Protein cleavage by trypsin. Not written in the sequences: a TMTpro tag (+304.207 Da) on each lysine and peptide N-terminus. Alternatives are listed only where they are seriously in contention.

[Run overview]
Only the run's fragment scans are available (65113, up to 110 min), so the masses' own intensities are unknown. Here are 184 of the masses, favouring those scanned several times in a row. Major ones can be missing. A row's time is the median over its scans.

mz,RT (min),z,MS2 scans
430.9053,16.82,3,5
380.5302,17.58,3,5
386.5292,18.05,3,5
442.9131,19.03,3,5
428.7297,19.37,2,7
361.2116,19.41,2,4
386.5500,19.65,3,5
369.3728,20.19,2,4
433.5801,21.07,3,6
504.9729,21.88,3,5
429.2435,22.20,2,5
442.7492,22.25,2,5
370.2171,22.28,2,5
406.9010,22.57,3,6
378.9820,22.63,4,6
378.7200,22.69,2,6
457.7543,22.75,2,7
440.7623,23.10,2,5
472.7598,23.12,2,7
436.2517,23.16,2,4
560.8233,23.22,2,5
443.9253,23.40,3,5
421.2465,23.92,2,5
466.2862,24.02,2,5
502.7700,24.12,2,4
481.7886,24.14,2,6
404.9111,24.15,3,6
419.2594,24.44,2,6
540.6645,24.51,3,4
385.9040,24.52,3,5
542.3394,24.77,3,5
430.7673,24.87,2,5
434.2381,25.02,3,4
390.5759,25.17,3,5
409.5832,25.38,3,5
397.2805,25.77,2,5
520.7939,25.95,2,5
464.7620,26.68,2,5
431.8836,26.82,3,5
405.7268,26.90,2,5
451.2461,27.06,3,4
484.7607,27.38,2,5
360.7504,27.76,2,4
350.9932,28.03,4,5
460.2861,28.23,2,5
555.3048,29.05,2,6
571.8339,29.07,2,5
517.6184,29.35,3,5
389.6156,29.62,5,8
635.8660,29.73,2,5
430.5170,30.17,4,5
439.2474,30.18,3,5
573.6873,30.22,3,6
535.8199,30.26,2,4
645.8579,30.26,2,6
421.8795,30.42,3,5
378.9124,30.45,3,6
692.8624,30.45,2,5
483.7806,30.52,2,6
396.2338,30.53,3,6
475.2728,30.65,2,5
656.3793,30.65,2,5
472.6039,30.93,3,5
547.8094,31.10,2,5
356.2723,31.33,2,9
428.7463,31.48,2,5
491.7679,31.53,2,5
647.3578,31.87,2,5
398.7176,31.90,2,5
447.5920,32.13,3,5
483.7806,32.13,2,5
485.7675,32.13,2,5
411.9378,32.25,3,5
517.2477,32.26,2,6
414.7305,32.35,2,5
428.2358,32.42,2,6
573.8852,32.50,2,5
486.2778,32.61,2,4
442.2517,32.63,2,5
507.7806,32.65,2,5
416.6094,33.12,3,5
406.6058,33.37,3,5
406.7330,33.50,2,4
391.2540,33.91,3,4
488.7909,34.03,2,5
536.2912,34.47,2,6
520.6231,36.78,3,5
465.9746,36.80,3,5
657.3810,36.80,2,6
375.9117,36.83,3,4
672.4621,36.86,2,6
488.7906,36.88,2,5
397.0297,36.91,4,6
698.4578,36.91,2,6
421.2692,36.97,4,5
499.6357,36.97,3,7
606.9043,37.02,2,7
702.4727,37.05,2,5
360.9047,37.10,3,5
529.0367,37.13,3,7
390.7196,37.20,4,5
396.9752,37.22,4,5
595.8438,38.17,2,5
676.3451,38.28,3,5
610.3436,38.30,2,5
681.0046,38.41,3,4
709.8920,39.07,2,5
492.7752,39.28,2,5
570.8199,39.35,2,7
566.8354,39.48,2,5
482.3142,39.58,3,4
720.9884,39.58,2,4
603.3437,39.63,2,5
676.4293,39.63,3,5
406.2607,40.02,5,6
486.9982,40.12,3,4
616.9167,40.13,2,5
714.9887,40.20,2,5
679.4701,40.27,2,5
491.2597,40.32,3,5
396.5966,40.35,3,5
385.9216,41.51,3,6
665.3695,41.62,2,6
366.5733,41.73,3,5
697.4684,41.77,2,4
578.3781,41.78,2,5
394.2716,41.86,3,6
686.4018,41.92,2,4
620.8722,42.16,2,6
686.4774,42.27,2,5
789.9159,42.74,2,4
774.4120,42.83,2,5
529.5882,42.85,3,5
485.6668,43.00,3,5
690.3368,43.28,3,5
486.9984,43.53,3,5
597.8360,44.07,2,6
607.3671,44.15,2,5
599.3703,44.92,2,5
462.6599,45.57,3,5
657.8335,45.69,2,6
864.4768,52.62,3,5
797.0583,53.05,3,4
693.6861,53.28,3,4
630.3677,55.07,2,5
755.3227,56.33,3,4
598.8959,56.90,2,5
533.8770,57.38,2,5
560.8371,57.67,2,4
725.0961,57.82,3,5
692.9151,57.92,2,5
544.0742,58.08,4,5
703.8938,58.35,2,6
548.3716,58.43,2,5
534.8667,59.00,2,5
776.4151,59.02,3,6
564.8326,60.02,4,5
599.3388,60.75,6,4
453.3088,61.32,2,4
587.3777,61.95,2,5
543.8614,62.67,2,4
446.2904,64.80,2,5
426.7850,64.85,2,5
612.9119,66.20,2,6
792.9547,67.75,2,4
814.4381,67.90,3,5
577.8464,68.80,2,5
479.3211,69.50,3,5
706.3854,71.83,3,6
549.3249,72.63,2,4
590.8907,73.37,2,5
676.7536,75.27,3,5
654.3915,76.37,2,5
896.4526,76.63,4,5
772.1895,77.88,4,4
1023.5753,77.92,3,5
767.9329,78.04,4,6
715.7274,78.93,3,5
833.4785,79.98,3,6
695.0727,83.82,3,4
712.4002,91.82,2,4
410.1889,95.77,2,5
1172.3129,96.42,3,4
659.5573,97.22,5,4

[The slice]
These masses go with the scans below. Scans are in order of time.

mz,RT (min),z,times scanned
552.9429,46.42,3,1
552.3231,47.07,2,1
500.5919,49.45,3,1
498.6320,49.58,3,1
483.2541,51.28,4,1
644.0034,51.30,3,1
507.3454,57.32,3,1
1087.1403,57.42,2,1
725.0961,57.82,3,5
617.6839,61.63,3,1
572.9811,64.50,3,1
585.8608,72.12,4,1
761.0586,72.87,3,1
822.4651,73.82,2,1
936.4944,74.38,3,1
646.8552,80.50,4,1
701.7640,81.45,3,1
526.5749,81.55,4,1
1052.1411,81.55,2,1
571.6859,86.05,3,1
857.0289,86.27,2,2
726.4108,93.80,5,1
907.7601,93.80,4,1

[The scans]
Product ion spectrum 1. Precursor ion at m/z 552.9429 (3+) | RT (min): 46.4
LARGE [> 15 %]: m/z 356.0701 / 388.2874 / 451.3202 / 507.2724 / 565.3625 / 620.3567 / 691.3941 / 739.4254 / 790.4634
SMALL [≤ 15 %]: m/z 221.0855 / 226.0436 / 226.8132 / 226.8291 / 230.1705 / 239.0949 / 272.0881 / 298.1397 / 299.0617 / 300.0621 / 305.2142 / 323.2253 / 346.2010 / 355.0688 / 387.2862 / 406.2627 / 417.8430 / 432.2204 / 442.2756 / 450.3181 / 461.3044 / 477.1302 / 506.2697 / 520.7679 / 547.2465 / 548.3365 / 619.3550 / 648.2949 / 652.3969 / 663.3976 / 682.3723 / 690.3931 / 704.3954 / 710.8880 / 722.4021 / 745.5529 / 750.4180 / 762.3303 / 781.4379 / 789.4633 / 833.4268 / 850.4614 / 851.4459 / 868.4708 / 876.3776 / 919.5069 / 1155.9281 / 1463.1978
Call: TFEVNNTDAEGR, 90%
Fragment ions: 682.37 is b3, 305.21 is whole tag, 432.22 is y4, 547.25 is y5, 406.26 is b1, 648.29 is y6, 781.44 is b4, 876.38 is y8, 762.33 is y7
Further peaks fit a co-eluting peptide: SDIAVESSNK, charge 3, m/z 553.31; its peaks: 451.32 is y1, 507.27 is b2, 565.36 is y2, 620.36 is b3, 652.40 is y3, 691.39 is b4, 739.43 is y4, 790.46 is b5, 868.47 is y5, 919.51 is b6

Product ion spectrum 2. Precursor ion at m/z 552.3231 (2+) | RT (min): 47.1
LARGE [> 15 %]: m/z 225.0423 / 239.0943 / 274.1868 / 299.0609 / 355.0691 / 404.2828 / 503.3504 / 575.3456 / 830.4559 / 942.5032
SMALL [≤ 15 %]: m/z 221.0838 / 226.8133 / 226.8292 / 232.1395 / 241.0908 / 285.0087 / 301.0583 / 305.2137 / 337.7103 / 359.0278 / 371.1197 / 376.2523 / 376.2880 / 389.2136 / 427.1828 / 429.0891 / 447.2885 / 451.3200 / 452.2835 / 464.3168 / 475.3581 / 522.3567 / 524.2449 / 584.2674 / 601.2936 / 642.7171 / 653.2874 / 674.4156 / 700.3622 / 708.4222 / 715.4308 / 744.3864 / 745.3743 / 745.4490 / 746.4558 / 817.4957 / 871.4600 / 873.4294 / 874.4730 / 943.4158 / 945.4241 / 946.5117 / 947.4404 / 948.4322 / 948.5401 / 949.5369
Call: VVPDDVR, 85%
Fragment ions: 274.19 is y2, 830.46 is b5, 404.28 is b1, 503.35 is b2, 389.21 is y3, 601.29 is y5, 715.43 is b4, 305.21 is whole tag, 584.27 is y5-NH3, 376.29 is a1, 427.18 is VPDD internal, 700.36 is y6, 475.36 is a2

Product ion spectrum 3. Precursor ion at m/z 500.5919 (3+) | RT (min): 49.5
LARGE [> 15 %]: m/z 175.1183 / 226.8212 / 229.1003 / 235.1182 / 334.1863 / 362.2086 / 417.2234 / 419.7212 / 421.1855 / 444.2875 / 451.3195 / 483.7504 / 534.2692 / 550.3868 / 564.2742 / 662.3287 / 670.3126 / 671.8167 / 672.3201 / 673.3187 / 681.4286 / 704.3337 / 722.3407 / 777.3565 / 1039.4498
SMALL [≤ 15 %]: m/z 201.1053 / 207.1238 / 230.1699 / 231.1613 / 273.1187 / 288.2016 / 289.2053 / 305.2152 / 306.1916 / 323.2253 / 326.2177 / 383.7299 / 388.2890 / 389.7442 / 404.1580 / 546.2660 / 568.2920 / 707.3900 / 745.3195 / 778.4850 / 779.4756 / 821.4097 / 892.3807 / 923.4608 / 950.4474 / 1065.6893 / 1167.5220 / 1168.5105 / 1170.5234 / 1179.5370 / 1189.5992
Call: RFDDQIMDR, 99%
Fragment ions: 175.12 is y1, 419.72 is b4 2+, 662.33 is y5, 362.21 is b3 2+, 421.19 is y3, 777.36 is y6, 483.75 is b5 2+, 534.27 is y4, 1039.45 is y8, 273.12 is y2-NH3, 305.22 is whole tag, 404.16 is y3-NH3, 892.38 is y7, 821.41 is b4-NH3, 231.16 is b1 2+

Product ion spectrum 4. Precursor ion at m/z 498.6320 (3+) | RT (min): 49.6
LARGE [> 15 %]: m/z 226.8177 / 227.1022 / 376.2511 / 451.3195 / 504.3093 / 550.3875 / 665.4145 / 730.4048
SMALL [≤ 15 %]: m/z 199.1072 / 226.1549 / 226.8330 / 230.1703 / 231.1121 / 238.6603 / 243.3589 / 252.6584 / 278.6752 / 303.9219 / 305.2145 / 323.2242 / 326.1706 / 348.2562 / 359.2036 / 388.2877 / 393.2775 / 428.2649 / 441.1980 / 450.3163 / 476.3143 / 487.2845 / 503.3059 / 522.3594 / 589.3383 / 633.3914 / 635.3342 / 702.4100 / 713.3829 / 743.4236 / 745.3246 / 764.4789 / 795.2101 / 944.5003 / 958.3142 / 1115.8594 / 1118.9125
Call: AQPEVDVK, 99%
Fragment ions: 504.31 is b2, 451.32 is y1, 376.25 is b1, 550.39 is y2, 730.40 is b4, 665.41 is y3, 227.10 is PE internal, 441.20 is PEVD internal, 764.48 is y4, 199.11 is PE-CO internal, 305.21 is whole tag, 476.31 is a2, 944.50 is b6, 487.28 is b2-NH3, 713.38 is b4-NH3, 702.41 is a4, 348.26 is a1, 326.17 is PEV internal

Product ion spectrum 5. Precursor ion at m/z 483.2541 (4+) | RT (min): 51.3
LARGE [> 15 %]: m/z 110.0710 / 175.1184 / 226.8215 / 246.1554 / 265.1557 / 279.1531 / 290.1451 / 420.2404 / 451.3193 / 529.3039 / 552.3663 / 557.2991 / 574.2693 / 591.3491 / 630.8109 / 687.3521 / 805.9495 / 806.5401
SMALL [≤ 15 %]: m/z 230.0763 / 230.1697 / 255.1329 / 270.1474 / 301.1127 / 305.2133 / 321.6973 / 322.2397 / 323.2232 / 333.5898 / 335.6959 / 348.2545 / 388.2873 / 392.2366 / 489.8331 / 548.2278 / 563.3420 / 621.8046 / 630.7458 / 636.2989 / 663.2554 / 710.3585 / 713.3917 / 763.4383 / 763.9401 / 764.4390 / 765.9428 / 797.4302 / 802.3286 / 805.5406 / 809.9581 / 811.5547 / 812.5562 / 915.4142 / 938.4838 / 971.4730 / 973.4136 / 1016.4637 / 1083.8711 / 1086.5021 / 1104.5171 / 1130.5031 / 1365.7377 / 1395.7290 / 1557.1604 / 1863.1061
Call: DHILNTIRDEEDR, 99%
Fragment ions: 630.81 is y10 2+, 420.24 is b1, 557.30 is b2, 279.15 is b2 2+, 110.07 is H immonium, 574.27 is y9 2+, 687.35 is y11 2+, 175.12 is y1, 290.15 is y2, 529.30 is a2, 548.23 is y4, 802.33 is y6-NH3, 305.21 is whole tag, 663.26 is y5, 1365.74 is b9-NH3, 335.70 is b3 2+, 270.15 is b2-H2O 2+, 621.80 is y10-H2O 2+, 1130.50 is y9-NH3, 915.41 is y7-NH3, 1016.46 is y8-NH3, 392.24 is b4 2+

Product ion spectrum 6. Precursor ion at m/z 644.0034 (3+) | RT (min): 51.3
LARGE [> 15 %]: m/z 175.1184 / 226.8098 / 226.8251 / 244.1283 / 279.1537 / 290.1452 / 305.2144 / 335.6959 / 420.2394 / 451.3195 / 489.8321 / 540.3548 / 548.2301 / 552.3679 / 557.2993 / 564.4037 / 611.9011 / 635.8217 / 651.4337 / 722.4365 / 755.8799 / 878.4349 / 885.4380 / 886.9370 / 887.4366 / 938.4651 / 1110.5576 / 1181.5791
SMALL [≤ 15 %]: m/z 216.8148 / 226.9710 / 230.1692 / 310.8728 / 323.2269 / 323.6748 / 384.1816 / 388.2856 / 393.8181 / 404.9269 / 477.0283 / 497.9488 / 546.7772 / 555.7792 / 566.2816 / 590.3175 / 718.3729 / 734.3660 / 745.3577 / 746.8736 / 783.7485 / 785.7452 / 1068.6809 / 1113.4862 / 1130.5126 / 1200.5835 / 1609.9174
The same neutral mass as scan 5, at another charge and at about the same time. Recurring here: scan 5's b1, b2, b2 2+, b3 2+, y1, y2 and y4.
Call: DHILNTIRDEEDR, 98%
Fragment ions: 755.88 is y12 2+, 175.12 is y1, 290.15 is y2, 557.30 is b2, 878.43 is b12 2+, 548.23 is y4, 279.15 is b2 2+, 305.21 is whole tag, 420.24 is b1, 335.70 is b3 2+, 1130.51 is y9-NH3, 746.87 is y12-H2O 2+

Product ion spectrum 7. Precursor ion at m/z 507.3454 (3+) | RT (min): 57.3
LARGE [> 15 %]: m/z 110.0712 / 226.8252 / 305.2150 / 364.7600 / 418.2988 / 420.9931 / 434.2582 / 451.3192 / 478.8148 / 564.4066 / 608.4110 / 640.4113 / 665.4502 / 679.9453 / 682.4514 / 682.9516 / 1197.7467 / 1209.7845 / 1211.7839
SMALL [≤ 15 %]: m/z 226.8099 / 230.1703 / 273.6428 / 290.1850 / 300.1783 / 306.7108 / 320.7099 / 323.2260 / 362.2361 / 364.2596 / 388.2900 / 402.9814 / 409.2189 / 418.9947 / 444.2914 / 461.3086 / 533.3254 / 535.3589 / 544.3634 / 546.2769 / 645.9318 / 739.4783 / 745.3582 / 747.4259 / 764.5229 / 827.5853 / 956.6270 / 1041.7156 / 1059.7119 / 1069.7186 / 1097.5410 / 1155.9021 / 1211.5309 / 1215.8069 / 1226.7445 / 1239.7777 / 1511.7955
Call: RPVVVTLK, 95%
Fragment ions: 451.32 is y1, 564.41 is y2, 478.81 is b6 2+, 665.45 is y3, 305.22 is whole tag, 640.41 is b3-NH3, 1041.72 is y7-H2O, 1069.72 is b7, 764.52 is y4, 461.31 is b1, 956.63 is b6, 1059.71 is y7, 320.71 is b3-NH3 2+, 739.48 is b4-NH3, 535.36 is b7 2+

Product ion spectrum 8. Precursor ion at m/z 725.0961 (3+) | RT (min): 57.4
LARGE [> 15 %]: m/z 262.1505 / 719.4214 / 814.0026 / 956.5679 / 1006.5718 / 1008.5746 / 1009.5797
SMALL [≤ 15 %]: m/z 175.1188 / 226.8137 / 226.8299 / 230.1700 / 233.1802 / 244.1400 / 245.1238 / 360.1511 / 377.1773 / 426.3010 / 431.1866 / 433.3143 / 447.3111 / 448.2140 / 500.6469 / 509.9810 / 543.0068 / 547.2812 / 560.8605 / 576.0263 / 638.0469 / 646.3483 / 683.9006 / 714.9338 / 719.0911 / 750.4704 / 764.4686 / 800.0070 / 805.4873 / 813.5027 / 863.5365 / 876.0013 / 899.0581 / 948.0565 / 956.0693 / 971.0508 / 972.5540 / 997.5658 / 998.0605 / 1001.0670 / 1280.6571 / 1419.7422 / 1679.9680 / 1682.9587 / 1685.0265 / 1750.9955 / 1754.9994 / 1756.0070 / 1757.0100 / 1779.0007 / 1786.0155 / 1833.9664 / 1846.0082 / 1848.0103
Call: KRPFYQVVVADSR, 99%
Fragment ions: 262.15 is y2, 956.57 is b11 2+, 719.42 is p-NH3 3+, 814.00 is b8 2+, 764.47 is b7 2+, 863.54 is b9 2+, 1280.66 is y11, 714.93 is b6 2+, 175.12 is y1, 245.12 is y2-NH3, 719.09 is p-H2O 3+, 899.06 is b10 2+, 805.49 is b8-NH3 2+, 447.31 is b2 2+, 948.06 is b11-NH3 2+, 244.14 is y2-H2O, 360.15 is y3-NH3, 646.35 is y6, 547.28 is y5, 1419.74 is y12-NH3, 448.21 is y4, 377.18 is y3, 431.19 is y4-NH3, 560.86 is b4-NH3 2+

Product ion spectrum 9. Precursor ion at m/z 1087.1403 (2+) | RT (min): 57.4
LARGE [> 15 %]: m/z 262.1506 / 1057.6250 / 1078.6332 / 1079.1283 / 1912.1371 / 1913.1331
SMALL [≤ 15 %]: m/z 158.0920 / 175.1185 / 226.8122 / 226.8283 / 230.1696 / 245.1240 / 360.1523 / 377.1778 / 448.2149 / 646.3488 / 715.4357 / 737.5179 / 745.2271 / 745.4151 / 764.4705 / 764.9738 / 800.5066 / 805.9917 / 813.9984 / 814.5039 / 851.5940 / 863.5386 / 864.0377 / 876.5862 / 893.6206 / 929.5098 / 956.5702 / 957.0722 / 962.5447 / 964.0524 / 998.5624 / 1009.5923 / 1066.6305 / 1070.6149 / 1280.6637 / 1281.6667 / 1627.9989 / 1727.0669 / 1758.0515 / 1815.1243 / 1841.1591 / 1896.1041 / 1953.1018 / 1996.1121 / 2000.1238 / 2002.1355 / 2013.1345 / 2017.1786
The same neutral mass as scan 8, in a different charge state and at about the same time. Recurring here: scan 8's b9 2+, b11 2+, y1, y2, y3, y4, y6 and y11.
Call: KRPFYQVVVADSR, 99%
Fragment ions: 262.15 is y2, 1078.63 is p-NH3 2+, 1912.14 is b11, 1281.67 is y11 isotope, 893.62 is b2, 175.12 is y1, 1280.66 is y11, 764.97 is b7 2+ isotope, 863.54 is b9 2+, 377.18 is y3, 764.47 is b7 2+, 814.00 is b8 2+, 956.57 is b11 2+, 245.12 is y2-NH3, 737.52 is b1, 158.09 is y1-NH3, 876.59 is b2-NH3, 448.21 is y4, 646.35 is y6, 745.42 is y7, 360.15 is y3-NH3

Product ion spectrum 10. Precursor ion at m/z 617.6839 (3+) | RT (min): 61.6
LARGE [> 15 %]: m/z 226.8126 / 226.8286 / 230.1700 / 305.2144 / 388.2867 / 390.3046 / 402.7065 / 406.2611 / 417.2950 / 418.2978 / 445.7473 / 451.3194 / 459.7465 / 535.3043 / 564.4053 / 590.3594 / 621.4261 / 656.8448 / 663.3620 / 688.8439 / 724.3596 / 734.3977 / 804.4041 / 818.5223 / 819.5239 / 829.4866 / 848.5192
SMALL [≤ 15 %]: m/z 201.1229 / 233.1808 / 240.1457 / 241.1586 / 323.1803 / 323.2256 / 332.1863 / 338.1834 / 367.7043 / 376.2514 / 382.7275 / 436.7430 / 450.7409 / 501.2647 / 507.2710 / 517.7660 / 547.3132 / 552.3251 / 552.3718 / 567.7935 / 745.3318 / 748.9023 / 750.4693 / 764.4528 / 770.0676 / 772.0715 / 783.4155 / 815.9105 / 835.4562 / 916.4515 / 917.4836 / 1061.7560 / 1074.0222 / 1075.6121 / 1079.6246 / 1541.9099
Call: DSPAELVAPDTK, 99%
Fragment ions: 451.32 is y1, 804.40 is b5, 305.21 is whole tag, 917.48 is b6, 382.73 is y4 2+, 552.37 is y2, 764.45 is y4, 507.27 is b2

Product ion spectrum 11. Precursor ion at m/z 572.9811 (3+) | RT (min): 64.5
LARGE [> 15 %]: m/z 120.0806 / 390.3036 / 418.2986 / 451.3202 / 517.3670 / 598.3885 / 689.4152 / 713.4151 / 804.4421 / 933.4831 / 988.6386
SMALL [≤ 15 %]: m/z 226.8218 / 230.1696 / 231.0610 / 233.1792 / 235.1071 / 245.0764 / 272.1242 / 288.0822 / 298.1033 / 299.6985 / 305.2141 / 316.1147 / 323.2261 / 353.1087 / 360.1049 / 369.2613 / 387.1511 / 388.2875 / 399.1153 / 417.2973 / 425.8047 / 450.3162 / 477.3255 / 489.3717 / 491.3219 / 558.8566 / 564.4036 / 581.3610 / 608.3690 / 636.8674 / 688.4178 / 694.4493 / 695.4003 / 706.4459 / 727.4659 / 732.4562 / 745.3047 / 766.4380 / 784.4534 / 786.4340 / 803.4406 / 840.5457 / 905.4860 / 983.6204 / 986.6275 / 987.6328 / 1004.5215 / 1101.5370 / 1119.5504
Call: IVGDDEADFK, 99%
Fragment ions: 451.32 is y1, 418.30 is b1, 804.44 is b5, 598.39 is y2, 517.37 is b2, 713.42 is y3, 689.42 is b4, 120.08 is F immonium, 933.48 is b6, 390.30 is a1, 245.08 is DE internal, 305.21 is whole tag, 1119.55 is b8, 288.08 is GDD internal, 387.15 is VGDD internal, 784.45 is y4, 299.70 is y2 2+, 581.36 is y2-NH3, 695.40 is y3-H2O, 272.12 is VGD internal, 905.49 is a6, 360.10 is DDE internal, 231.06 is DD internal, 298.10 is DEA-H2O internal, 489.37 is a2, 1004.52 is b7, 766.44 is y4-H2O, 316.11 is DEA internal, 786.43 is b5-H2O, 1101.54 is b8-H2O

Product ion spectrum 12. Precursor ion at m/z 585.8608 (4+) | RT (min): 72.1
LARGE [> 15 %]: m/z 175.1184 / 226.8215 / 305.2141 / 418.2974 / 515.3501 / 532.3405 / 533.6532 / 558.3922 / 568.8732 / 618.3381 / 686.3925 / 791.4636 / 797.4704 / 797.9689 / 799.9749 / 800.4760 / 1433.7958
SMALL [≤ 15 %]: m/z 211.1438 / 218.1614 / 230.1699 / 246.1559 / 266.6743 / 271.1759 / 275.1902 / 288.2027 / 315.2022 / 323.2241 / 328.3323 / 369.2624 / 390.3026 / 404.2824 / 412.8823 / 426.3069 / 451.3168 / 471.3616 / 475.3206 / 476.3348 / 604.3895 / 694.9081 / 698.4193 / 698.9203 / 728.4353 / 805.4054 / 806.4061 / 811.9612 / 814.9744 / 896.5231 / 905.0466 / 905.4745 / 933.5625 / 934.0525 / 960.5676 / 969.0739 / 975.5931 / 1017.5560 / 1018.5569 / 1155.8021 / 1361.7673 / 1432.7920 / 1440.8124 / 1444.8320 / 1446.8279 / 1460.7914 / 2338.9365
Call: VAGPIPLPTRINRYTVLR, 90%
Fragment ions: 800.48 is y13 2+ isotope, 799.97 is y13 2+, 532.34 is b3, 791.46 is y13-NH3 2+, 175.12 is y1, 686.39 is y11-NH3 2+, 305.21 is whole tag, 533.65 is y13 3+, 969.07 is y17 2+, 694.91 is y11 2+, 960.57 is y17-NH3 2+, 369.26 is y3-H2O, 271.18 is y2-NH3, 475.32 is b2, 404.28 is b1, 905.05 is y15 2+, 933.56 is y16 2+, 896.52 is y15-NH3 2+, 288.20 is y2

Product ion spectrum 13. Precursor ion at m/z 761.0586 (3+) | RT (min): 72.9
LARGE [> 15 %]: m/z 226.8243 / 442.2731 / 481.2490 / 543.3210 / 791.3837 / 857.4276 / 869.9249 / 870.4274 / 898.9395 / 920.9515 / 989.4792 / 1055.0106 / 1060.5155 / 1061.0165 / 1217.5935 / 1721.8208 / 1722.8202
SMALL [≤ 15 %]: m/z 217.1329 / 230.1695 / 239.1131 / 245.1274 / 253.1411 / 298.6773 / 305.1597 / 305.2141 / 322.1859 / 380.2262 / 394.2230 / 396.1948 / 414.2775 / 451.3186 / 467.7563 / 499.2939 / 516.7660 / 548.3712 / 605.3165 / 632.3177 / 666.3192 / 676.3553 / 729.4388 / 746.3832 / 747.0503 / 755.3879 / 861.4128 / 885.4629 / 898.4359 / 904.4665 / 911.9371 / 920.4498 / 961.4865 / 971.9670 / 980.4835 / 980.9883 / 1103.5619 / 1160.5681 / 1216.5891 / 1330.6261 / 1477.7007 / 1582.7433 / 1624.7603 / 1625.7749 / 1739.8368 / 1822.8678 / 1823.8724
Call: HTPFFNGYRPQFYFR, 99%
Fragment ions: 857.43 is y6, 1722.82 is y13-NH3 isotope, 442.27 is b1, 869.92 is y13 2+, 543.32 is b2, 920.95 is y14 2+ isotope, 1721.82 is y13-NH3, 1217.59 is y9-NH3 isotope, 414.28 is a1, 1477.70 is y11-NH3, 394.22 is b4 2+, 920.45 is y14 2+, 1330.63 is y10-NH3, 1216.59 is y9-NH3, 980.99 is b13 2+ isotope, 755.39 is p-NH3 3+, 305.21 is whole tag, 911.94 is y14-NH3 2+, 861.41 is y13-NH3 2+, 322.19 is y2, 980.48 is b13 2+, 305.16 is y2-NH3, 1625.77 is y12-NH3 isotope, 632.32 is y4, 1822.87 is y14-NH3, 467.76 is b5 2+, 1624.76 is y12-NH3

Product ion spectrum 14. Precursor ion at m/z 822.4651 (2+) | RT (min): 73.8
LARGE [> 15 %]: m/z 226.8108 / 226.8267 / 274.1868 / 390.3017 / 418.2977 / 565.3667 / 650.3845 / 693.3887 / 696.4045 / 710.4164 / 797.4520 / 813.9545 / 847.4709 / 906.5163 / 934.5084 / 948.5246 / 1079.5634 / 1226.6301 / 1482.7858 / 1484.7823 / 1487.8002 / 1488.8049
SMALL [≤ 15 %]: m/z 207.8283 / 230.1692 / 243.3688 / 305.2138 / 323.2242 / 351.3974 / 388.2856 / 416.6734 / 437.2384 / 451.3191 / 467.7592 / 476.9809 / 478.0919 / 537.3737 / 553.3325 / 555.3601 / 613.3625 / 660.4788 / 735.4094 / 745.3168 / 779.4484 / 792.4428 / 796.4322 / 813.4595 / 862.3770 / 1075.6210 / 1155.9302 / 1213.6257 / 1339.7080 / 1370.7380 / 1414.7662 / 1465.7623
Call: LFMTHPPLEVR, 99%
Fragment ions: 710.42 is y6, 1226.63 is y10, 418.30 is b1, 797.45 is b4, 934.51 is b5, 693.39 is y6-NH3, 274.19 is y2, 565.37 is b2, 906.52 is a5, 847.47 is y7, 390.30 is a1, 696.40 is b3, 813.95 is p-NH3 2+, 1079.56 is y9, 948.52 is y8, 305.21 is whole tag, 437.24 is PPLE internal, 813.46 is p-H2O 2+, 613.36 is y5, 1370.74 is b9, 779.45 is b4-H2O, 537.37 is a2, 735.41 is b10 2+, 467.76 is b5 2+

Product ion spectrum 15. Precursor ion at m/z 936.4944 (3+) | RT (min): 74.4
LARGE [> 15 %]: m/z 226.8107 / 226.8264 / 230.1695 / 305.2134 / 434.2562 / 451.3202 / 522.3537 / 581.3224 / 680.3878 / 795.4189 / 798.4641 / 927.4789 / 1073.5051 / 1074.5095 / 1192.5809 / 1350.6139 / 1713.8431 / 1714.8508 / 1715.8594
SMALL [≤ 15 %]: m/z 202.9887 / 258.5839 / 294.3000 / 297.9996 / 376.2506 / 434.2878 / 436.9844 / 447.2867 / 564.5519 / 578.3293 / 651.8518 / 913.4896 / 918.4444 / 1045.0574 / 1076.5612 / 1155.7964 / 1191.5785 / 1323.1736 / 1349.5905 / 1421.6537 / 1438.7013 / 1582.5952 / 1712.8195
Call: none found

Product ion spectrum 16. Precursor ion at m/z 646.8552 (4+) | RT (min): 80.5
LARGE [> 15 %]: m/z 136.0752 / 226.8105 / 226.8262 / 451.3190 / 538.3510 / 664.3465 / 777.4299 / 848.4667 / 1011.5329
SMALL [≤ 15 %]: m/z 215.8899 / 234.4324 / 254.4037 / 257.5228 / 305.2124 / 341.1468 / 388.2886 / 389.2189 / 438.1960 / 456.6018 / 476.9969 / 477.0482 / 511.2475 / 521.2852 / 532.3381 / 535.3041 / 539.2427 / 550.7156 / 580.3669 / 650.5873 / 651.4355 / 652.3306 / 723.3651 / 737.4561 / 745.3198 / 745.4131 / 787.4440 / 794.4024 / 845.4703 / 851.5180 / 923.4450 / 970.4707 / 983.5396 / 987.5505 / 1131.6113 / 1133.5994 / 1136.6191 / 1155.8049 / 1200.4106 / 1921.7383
Call: TEELAYPPQDTLAAELSK, 99%
Fragment ions: 848.47 is b5, 538.35 is y2, 451.32 is y1, 664.35 is b3, 777.43 is b4, 136.08 is Y immonium, 1011.53 is b6, 787.44 is y12 2+, 651.44 is y3, 535.30 is b2, 539.24 is PPQDT internal, 438.20 is PPQD internal, 851.52 is y5, 305.21 is whole tag, 652.33 is PPQDTL internal, 341.15 is PQD internal, 983.54 is a6

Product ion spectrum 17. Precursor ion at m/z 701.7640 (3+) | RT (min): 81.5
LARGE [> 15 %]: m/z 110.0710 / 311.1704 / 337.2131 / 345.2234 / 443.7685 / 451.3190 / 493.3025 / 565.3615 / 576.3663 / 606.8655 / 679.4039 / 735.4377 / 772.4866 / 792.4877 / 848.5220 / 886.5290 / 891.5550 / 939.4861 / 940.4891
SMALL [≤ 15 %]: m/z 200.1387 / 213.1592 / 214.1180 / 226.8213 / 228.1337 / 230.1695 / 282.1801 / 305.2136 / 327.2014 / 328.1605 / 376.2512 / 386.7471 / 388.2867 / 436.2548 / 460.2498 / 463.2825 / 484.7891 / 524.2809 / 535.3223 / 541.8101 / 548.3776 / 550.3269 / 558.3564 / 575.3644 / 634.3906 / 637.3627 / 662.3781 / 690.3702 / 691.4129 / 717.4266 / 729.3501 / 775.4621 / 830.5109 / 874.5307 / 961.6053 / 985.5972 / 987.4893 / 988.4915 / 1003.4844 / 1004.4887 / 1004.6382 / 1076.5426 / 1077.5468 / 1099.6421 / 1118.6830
Call: ASLPVNVNIVINNK, 99%
Fragment ions: 576.37 is b3, 772.49 is b5, 679.40 is y3, 886.53 is b6, 792.49 is y4, 311.17 is PVN internal, 565.36 is y2, 891.56 is y5, 451.32 is y1, 1099.64 is b8, 463.28 is b2, 558.36 is b3-H2O, 662.38 is y3-NH3, 214.12 is VN internal, 775.46 is y4-NH3, 328.16 is NVN internal, 305.21 is whole tag, 985.60 is b7, 524.28 is PVNVN internal, 376.25 is b1, 874.53 is y5-NH3, 327.20 is VNI internal, 228.13 is NI internal, 200.14 is NI-CO internal, 1118.68 is y7, 637.36 is PVNVNI internal, 213.16 is IV internal, 1004.64 is y6
Further peaks fit a co-eluting peptide: MVVTLIHPIAM(ox)DDGLR, charge 3, m/z 701.05; its peaks: 345.22 is y3, 460.25 is y4, 535.32 is b2, 634.39 is b3, 735.44 is b4, 848.52 is b5, 961.61 is b6, 1003.48 is y9

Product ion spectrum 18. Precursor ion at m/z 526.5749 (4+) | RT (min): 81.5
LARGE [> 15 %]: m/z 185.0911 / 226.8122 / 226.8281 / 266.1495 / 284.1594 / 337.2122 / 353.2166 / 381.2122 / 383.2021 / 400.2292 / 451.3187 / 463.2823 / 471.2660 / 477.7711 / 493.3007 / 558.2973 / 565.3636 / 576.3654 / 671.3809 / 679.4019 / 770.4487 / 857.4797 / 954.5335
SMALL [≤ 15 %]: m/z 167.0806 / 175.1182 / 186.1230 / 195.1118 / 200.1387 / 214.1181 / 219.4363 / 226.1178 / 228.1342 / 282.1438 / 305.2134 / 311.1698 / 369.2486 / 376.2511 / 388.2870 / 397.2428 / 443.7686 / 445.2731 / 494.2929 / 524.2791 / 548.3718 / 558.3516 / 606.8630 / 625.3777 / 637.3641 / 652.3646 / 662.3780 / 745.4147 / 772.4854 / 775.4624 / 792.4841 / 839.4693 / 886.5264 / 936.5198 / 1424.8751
Same neutral mass as scan 17, at another charge and at about the same time. The peaks in common include scan 17's b2, b3, b5, b6, y1, y2, y3 and y4.
Call: ASLPVNVNIVINNK, 99%
Fragment ions: 576.37 is b3, 463.28 is b2, 451.32 is y1, 679.40 is y3, 565.36 is y2, 637.36 is PVNVNI internal, 792.48 is y4, 311.17 is PVN internal, 886.53 is b6, 548.37 is a3, 775.46 is y4-NH3, 305.21 is whole tag, 558.35 is b3-H2O, 662.38 is y3-NH3, 445.27 is b2-H2O, 772.49 is b5, 524.28 is PVNVN internal, 376.25 is b1, 397.24 is SLPV internal, 1424.88 is b11

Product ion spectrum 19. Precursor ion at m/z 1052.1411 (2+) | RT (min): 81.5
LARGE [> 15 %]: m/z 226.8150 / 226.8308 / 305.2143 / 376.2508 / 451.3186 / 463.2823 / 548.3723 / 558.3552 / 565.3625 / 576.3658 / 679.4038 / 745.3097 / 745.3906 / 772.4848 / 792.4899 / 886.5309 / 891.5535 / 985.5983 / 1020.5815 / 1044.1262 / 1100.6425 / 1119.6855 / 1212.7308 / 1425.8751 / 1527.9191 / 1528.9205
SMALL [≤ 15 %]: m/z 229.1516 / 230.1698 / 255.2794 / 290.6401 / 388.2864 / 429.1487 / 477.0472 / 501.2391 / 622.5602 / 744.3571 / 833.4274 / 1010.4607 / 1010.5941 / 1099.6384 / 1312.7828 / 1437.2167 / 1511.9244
Same neutral mass as scan 17, in a different charge state and at about the same time. Recurring here: scan 17's b6, b7, b8, y1, y2, y3, y4 and y5.
Call: ASLPVNVNIVINNK, 99%
Fragment ions: 576.37 is b3, 463.28 is b2, 679.40 is y3, 792.49 is y4, 376.25 is b1, 565.36 is y2, 548.37 is a3, 451.32 is y1, 886.53 is b6, 1528.92 is y11 isotope, 891.55 is y5, 772.48 is b5, 985.60 is b7, 558.36 is b3-H2O, 1527.92 is y11, 305.21 is whole tag, 1212.73 is b9, 1099.64 is b8

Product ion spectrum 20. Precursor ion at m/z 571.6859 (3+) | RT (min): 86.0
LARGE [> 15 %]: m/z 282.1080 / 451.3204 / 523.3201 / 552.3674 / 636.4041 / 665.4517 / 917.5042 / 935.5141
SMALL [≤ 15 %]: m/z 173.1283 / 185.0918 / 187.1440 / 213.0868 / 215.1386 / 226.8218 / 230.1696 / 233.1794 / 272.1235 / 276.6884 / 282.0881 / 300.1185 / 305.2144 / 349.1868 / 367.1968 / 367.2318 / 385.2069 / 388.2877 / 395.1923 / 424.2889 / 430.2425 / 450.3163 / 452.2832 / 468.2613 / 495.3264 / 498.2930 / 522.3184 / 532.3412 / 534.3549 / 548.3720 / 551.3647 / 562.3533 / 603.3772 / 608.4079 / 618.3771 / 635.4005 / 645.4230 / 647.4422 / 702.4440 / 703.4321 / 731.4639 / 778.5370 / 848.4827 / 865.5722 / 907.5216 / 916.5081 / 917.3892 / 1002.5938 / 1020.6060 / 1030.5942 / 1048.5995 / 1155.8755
Call: FALPDSILTK, 99%
Fragment ions: 636.40 is b3, 552.37 is y2, 523.32 is b2, 451.32 is y1, 665.45 is y3, 935.51 is b6, 282.11 is PDS-H2O internal, 917.50 is b6-H2O, 300.12 is PDS internal, 213.09 is PD internal, 848.48 is b5, 452.28 is b1, 608.41 is a3, 647.44 is y3-H2O, 305.21 is whole tag, 1048.60 is b7, 907.52 is a6, 1030.59 is b7-H2O, 495.33 is a2, 424.29 is a1, 534.35 is y2-H2O, 185.09 is PD-CO internal, 215.14 is LT internal, 778.54 is y4, 187.14 is LT-CO internal, 865.57 is y5, 1020.61 is a7, 276.69 is y2 2+

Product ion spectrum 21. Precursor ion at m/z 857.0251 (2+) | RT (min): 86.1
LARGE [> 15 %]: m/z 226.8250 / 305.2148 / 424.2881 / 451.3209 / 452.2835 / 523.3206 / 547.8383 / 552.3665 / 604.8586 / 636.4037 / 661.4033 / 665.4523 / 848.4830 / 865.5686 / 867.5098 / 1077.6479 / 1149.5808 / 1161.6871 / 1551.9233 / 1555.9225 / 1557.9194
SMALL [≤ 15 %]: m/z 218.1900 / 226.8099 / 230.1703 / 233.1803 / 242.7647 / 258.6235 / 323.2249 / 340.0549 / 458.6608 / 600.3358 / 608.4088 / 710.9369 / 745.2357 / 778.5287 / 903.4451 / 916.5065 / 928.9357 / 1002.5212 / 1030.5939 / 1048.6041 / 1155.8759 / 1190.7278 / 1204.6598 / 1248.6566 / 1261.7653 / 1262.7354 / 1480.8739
The same neutral mass as scan 20, at another charge and at about the same time. Recurring here: scan 20's b3, b5, b7, y1, y2, y3, y4 and y5.
Call: FALPDSILTK, 99%
Fragment ions: 636.40 is b3, 523.32 is b2, 1077.65 is y7, 452.28 is b1, 451.32 is y1, 552.37 is y2, 865.57 is y5, 848.48 is b5, 665.45 is y3, 305.21 is whole tag, 424.29 is a1, 1161.69 is b8, 1048.60 is b7, 608.41 is a3, 1261.77 is y9, 1190.73 is y8, 1030.59 is b7-H2O, 1262.74 is b9, 778.53 is y4

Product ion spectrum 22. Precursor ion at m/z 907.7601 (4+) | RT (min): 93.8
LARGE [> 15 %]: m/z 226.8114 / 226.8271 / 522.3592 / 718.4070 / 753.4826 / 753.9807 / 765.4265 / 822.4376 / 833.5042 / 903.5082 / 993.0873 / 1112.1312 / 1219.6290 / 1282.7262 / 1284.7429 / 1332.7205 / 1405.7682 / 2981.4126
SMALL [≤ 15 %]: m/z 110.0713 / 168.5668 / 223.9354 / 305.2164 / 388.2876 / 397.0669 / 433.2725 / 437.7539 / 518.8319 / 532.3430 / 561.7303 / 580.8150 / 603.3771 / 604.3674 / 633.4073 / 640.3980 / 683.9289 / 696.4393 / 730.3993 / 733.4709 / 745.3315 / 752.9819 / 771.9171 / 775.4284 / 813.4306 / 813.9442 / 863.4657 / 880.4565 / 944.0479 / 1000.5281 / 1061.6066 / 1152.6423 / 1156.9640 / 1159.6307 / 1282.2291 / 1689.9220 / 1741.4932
Call: QVAN(deam)GVVDAFVHTVEQYVTKPVDAK, 98%
Fragment ions: 833.50 is y5, 522.36 is y2, 718.41 is b4, 822.44 is b13 2+, 1112.13 is y14 2+, 1405.77 is b11, 903.51 is p-NH3 4+, 993.09 is y12 2+, 532.34 is b2, 775.43 is b5, 733.47 is y8 2+, 603.38 is b3, 1159.63 is b9, 633.41 is y6 2+, 683.93 is y7 2+, 813.43 is b13-H2O 2+, 771.92 is b12 2+, 863.47 is b14-NH3 2+, 433.27 is b1, 1000.53 is b16 2+, 305.22 is whole tag, 110.07 is H immonium

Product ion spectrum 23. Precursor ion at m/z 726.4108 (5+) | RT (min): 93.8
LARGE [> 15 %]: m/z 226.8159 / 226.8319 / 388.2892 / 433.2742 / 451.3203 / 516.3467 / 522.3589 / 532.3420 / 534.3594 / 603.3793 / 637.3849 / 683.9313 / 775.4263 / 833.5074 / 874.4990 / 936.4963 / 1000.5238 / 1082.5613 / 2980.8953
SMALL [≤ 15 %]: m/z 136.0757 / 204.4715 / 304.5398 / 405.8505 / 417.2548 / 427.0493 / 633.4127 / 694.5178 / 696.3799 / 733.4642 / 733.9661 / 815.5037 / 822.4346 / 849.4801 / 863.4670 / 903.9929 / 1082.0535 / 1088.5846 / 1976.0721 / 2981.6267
Same neutral mass as scan 22, in a different charge state and at about the same time. Shared peaks include that scan's b5, b13 2+, b16 2+, y2, y5, y6 2+, y7 2+ and y8 2+.
Call: QVAN(deam)GVVDAFVHTVEQYVTKPVDAK, 95%
Fragment ions: 833.51 is y5, 775.43 is b5, 683.93 is y7 2+, 433.27 is b1, 532.34 is b2, 637.38 is y3, 936.50 is b15 2+, 603.38 is b3, 522.36 is y2, 516.35 is TK-H2O internal, 1000.52 is b16 2+, 1082.56 is b17 2+ isotope, 534.36 is TK internal, 451.32 is y1, 874.50 is b6, 815.50 is y5-H2O, 136.08 is Y immonium, 733.97 is y8 2+ isotope, 417.25 is y5 2+, 822.43 is b13 2+, 633.41 is y6 2+, 863.47 is b14-NH3 2+, 1082.05 is b17 2+, 1088.58 is b8, 733.46 is y8 2+

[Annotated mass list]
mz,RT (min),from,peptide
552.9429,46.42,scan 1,TFEVNNTDAEGR
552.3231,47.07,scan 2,VVPDDVR
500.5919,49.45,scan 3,RFDDQIMDR
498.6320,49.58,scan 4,AQPEVDVK
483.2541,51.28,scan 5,DHILNTIRDEEDR
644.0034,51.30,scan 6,DHILNTIRDEEDR
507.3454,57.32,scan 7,RPVVVTLK
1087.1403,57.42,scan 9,KRPFYQVVVADSR
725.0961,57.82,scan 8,KRPFYQVVVADSR
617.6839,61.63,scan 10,DSPAELVAPDTK
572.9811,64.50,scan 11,IVGDDEADFK
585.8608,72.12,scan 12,VAGPIPLPTRINRYTVLR
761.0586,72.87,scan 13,HTPFFNGYRPQFYFR
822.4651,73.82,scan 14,LFMTHPPLEVR
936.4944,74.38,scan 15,unknown
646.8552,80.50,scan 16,TEELAYPPQDTLAAELSK
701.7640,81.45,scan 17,ASLPVNVNIVINNK
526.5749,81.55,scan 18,ASLPVNVNIVINNK
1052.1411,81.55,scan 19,ASLPVNVNIVINNK
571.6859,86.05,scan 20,FALPDSILTK
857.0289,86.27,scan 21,FALPDSILTK
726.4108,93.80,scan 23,QVAN(deam)GVVDAFVHTVEQYVTKPVDAK
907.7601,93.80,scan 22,QVAN(deam)GVVDAFVHTVEQYVTKPVDAK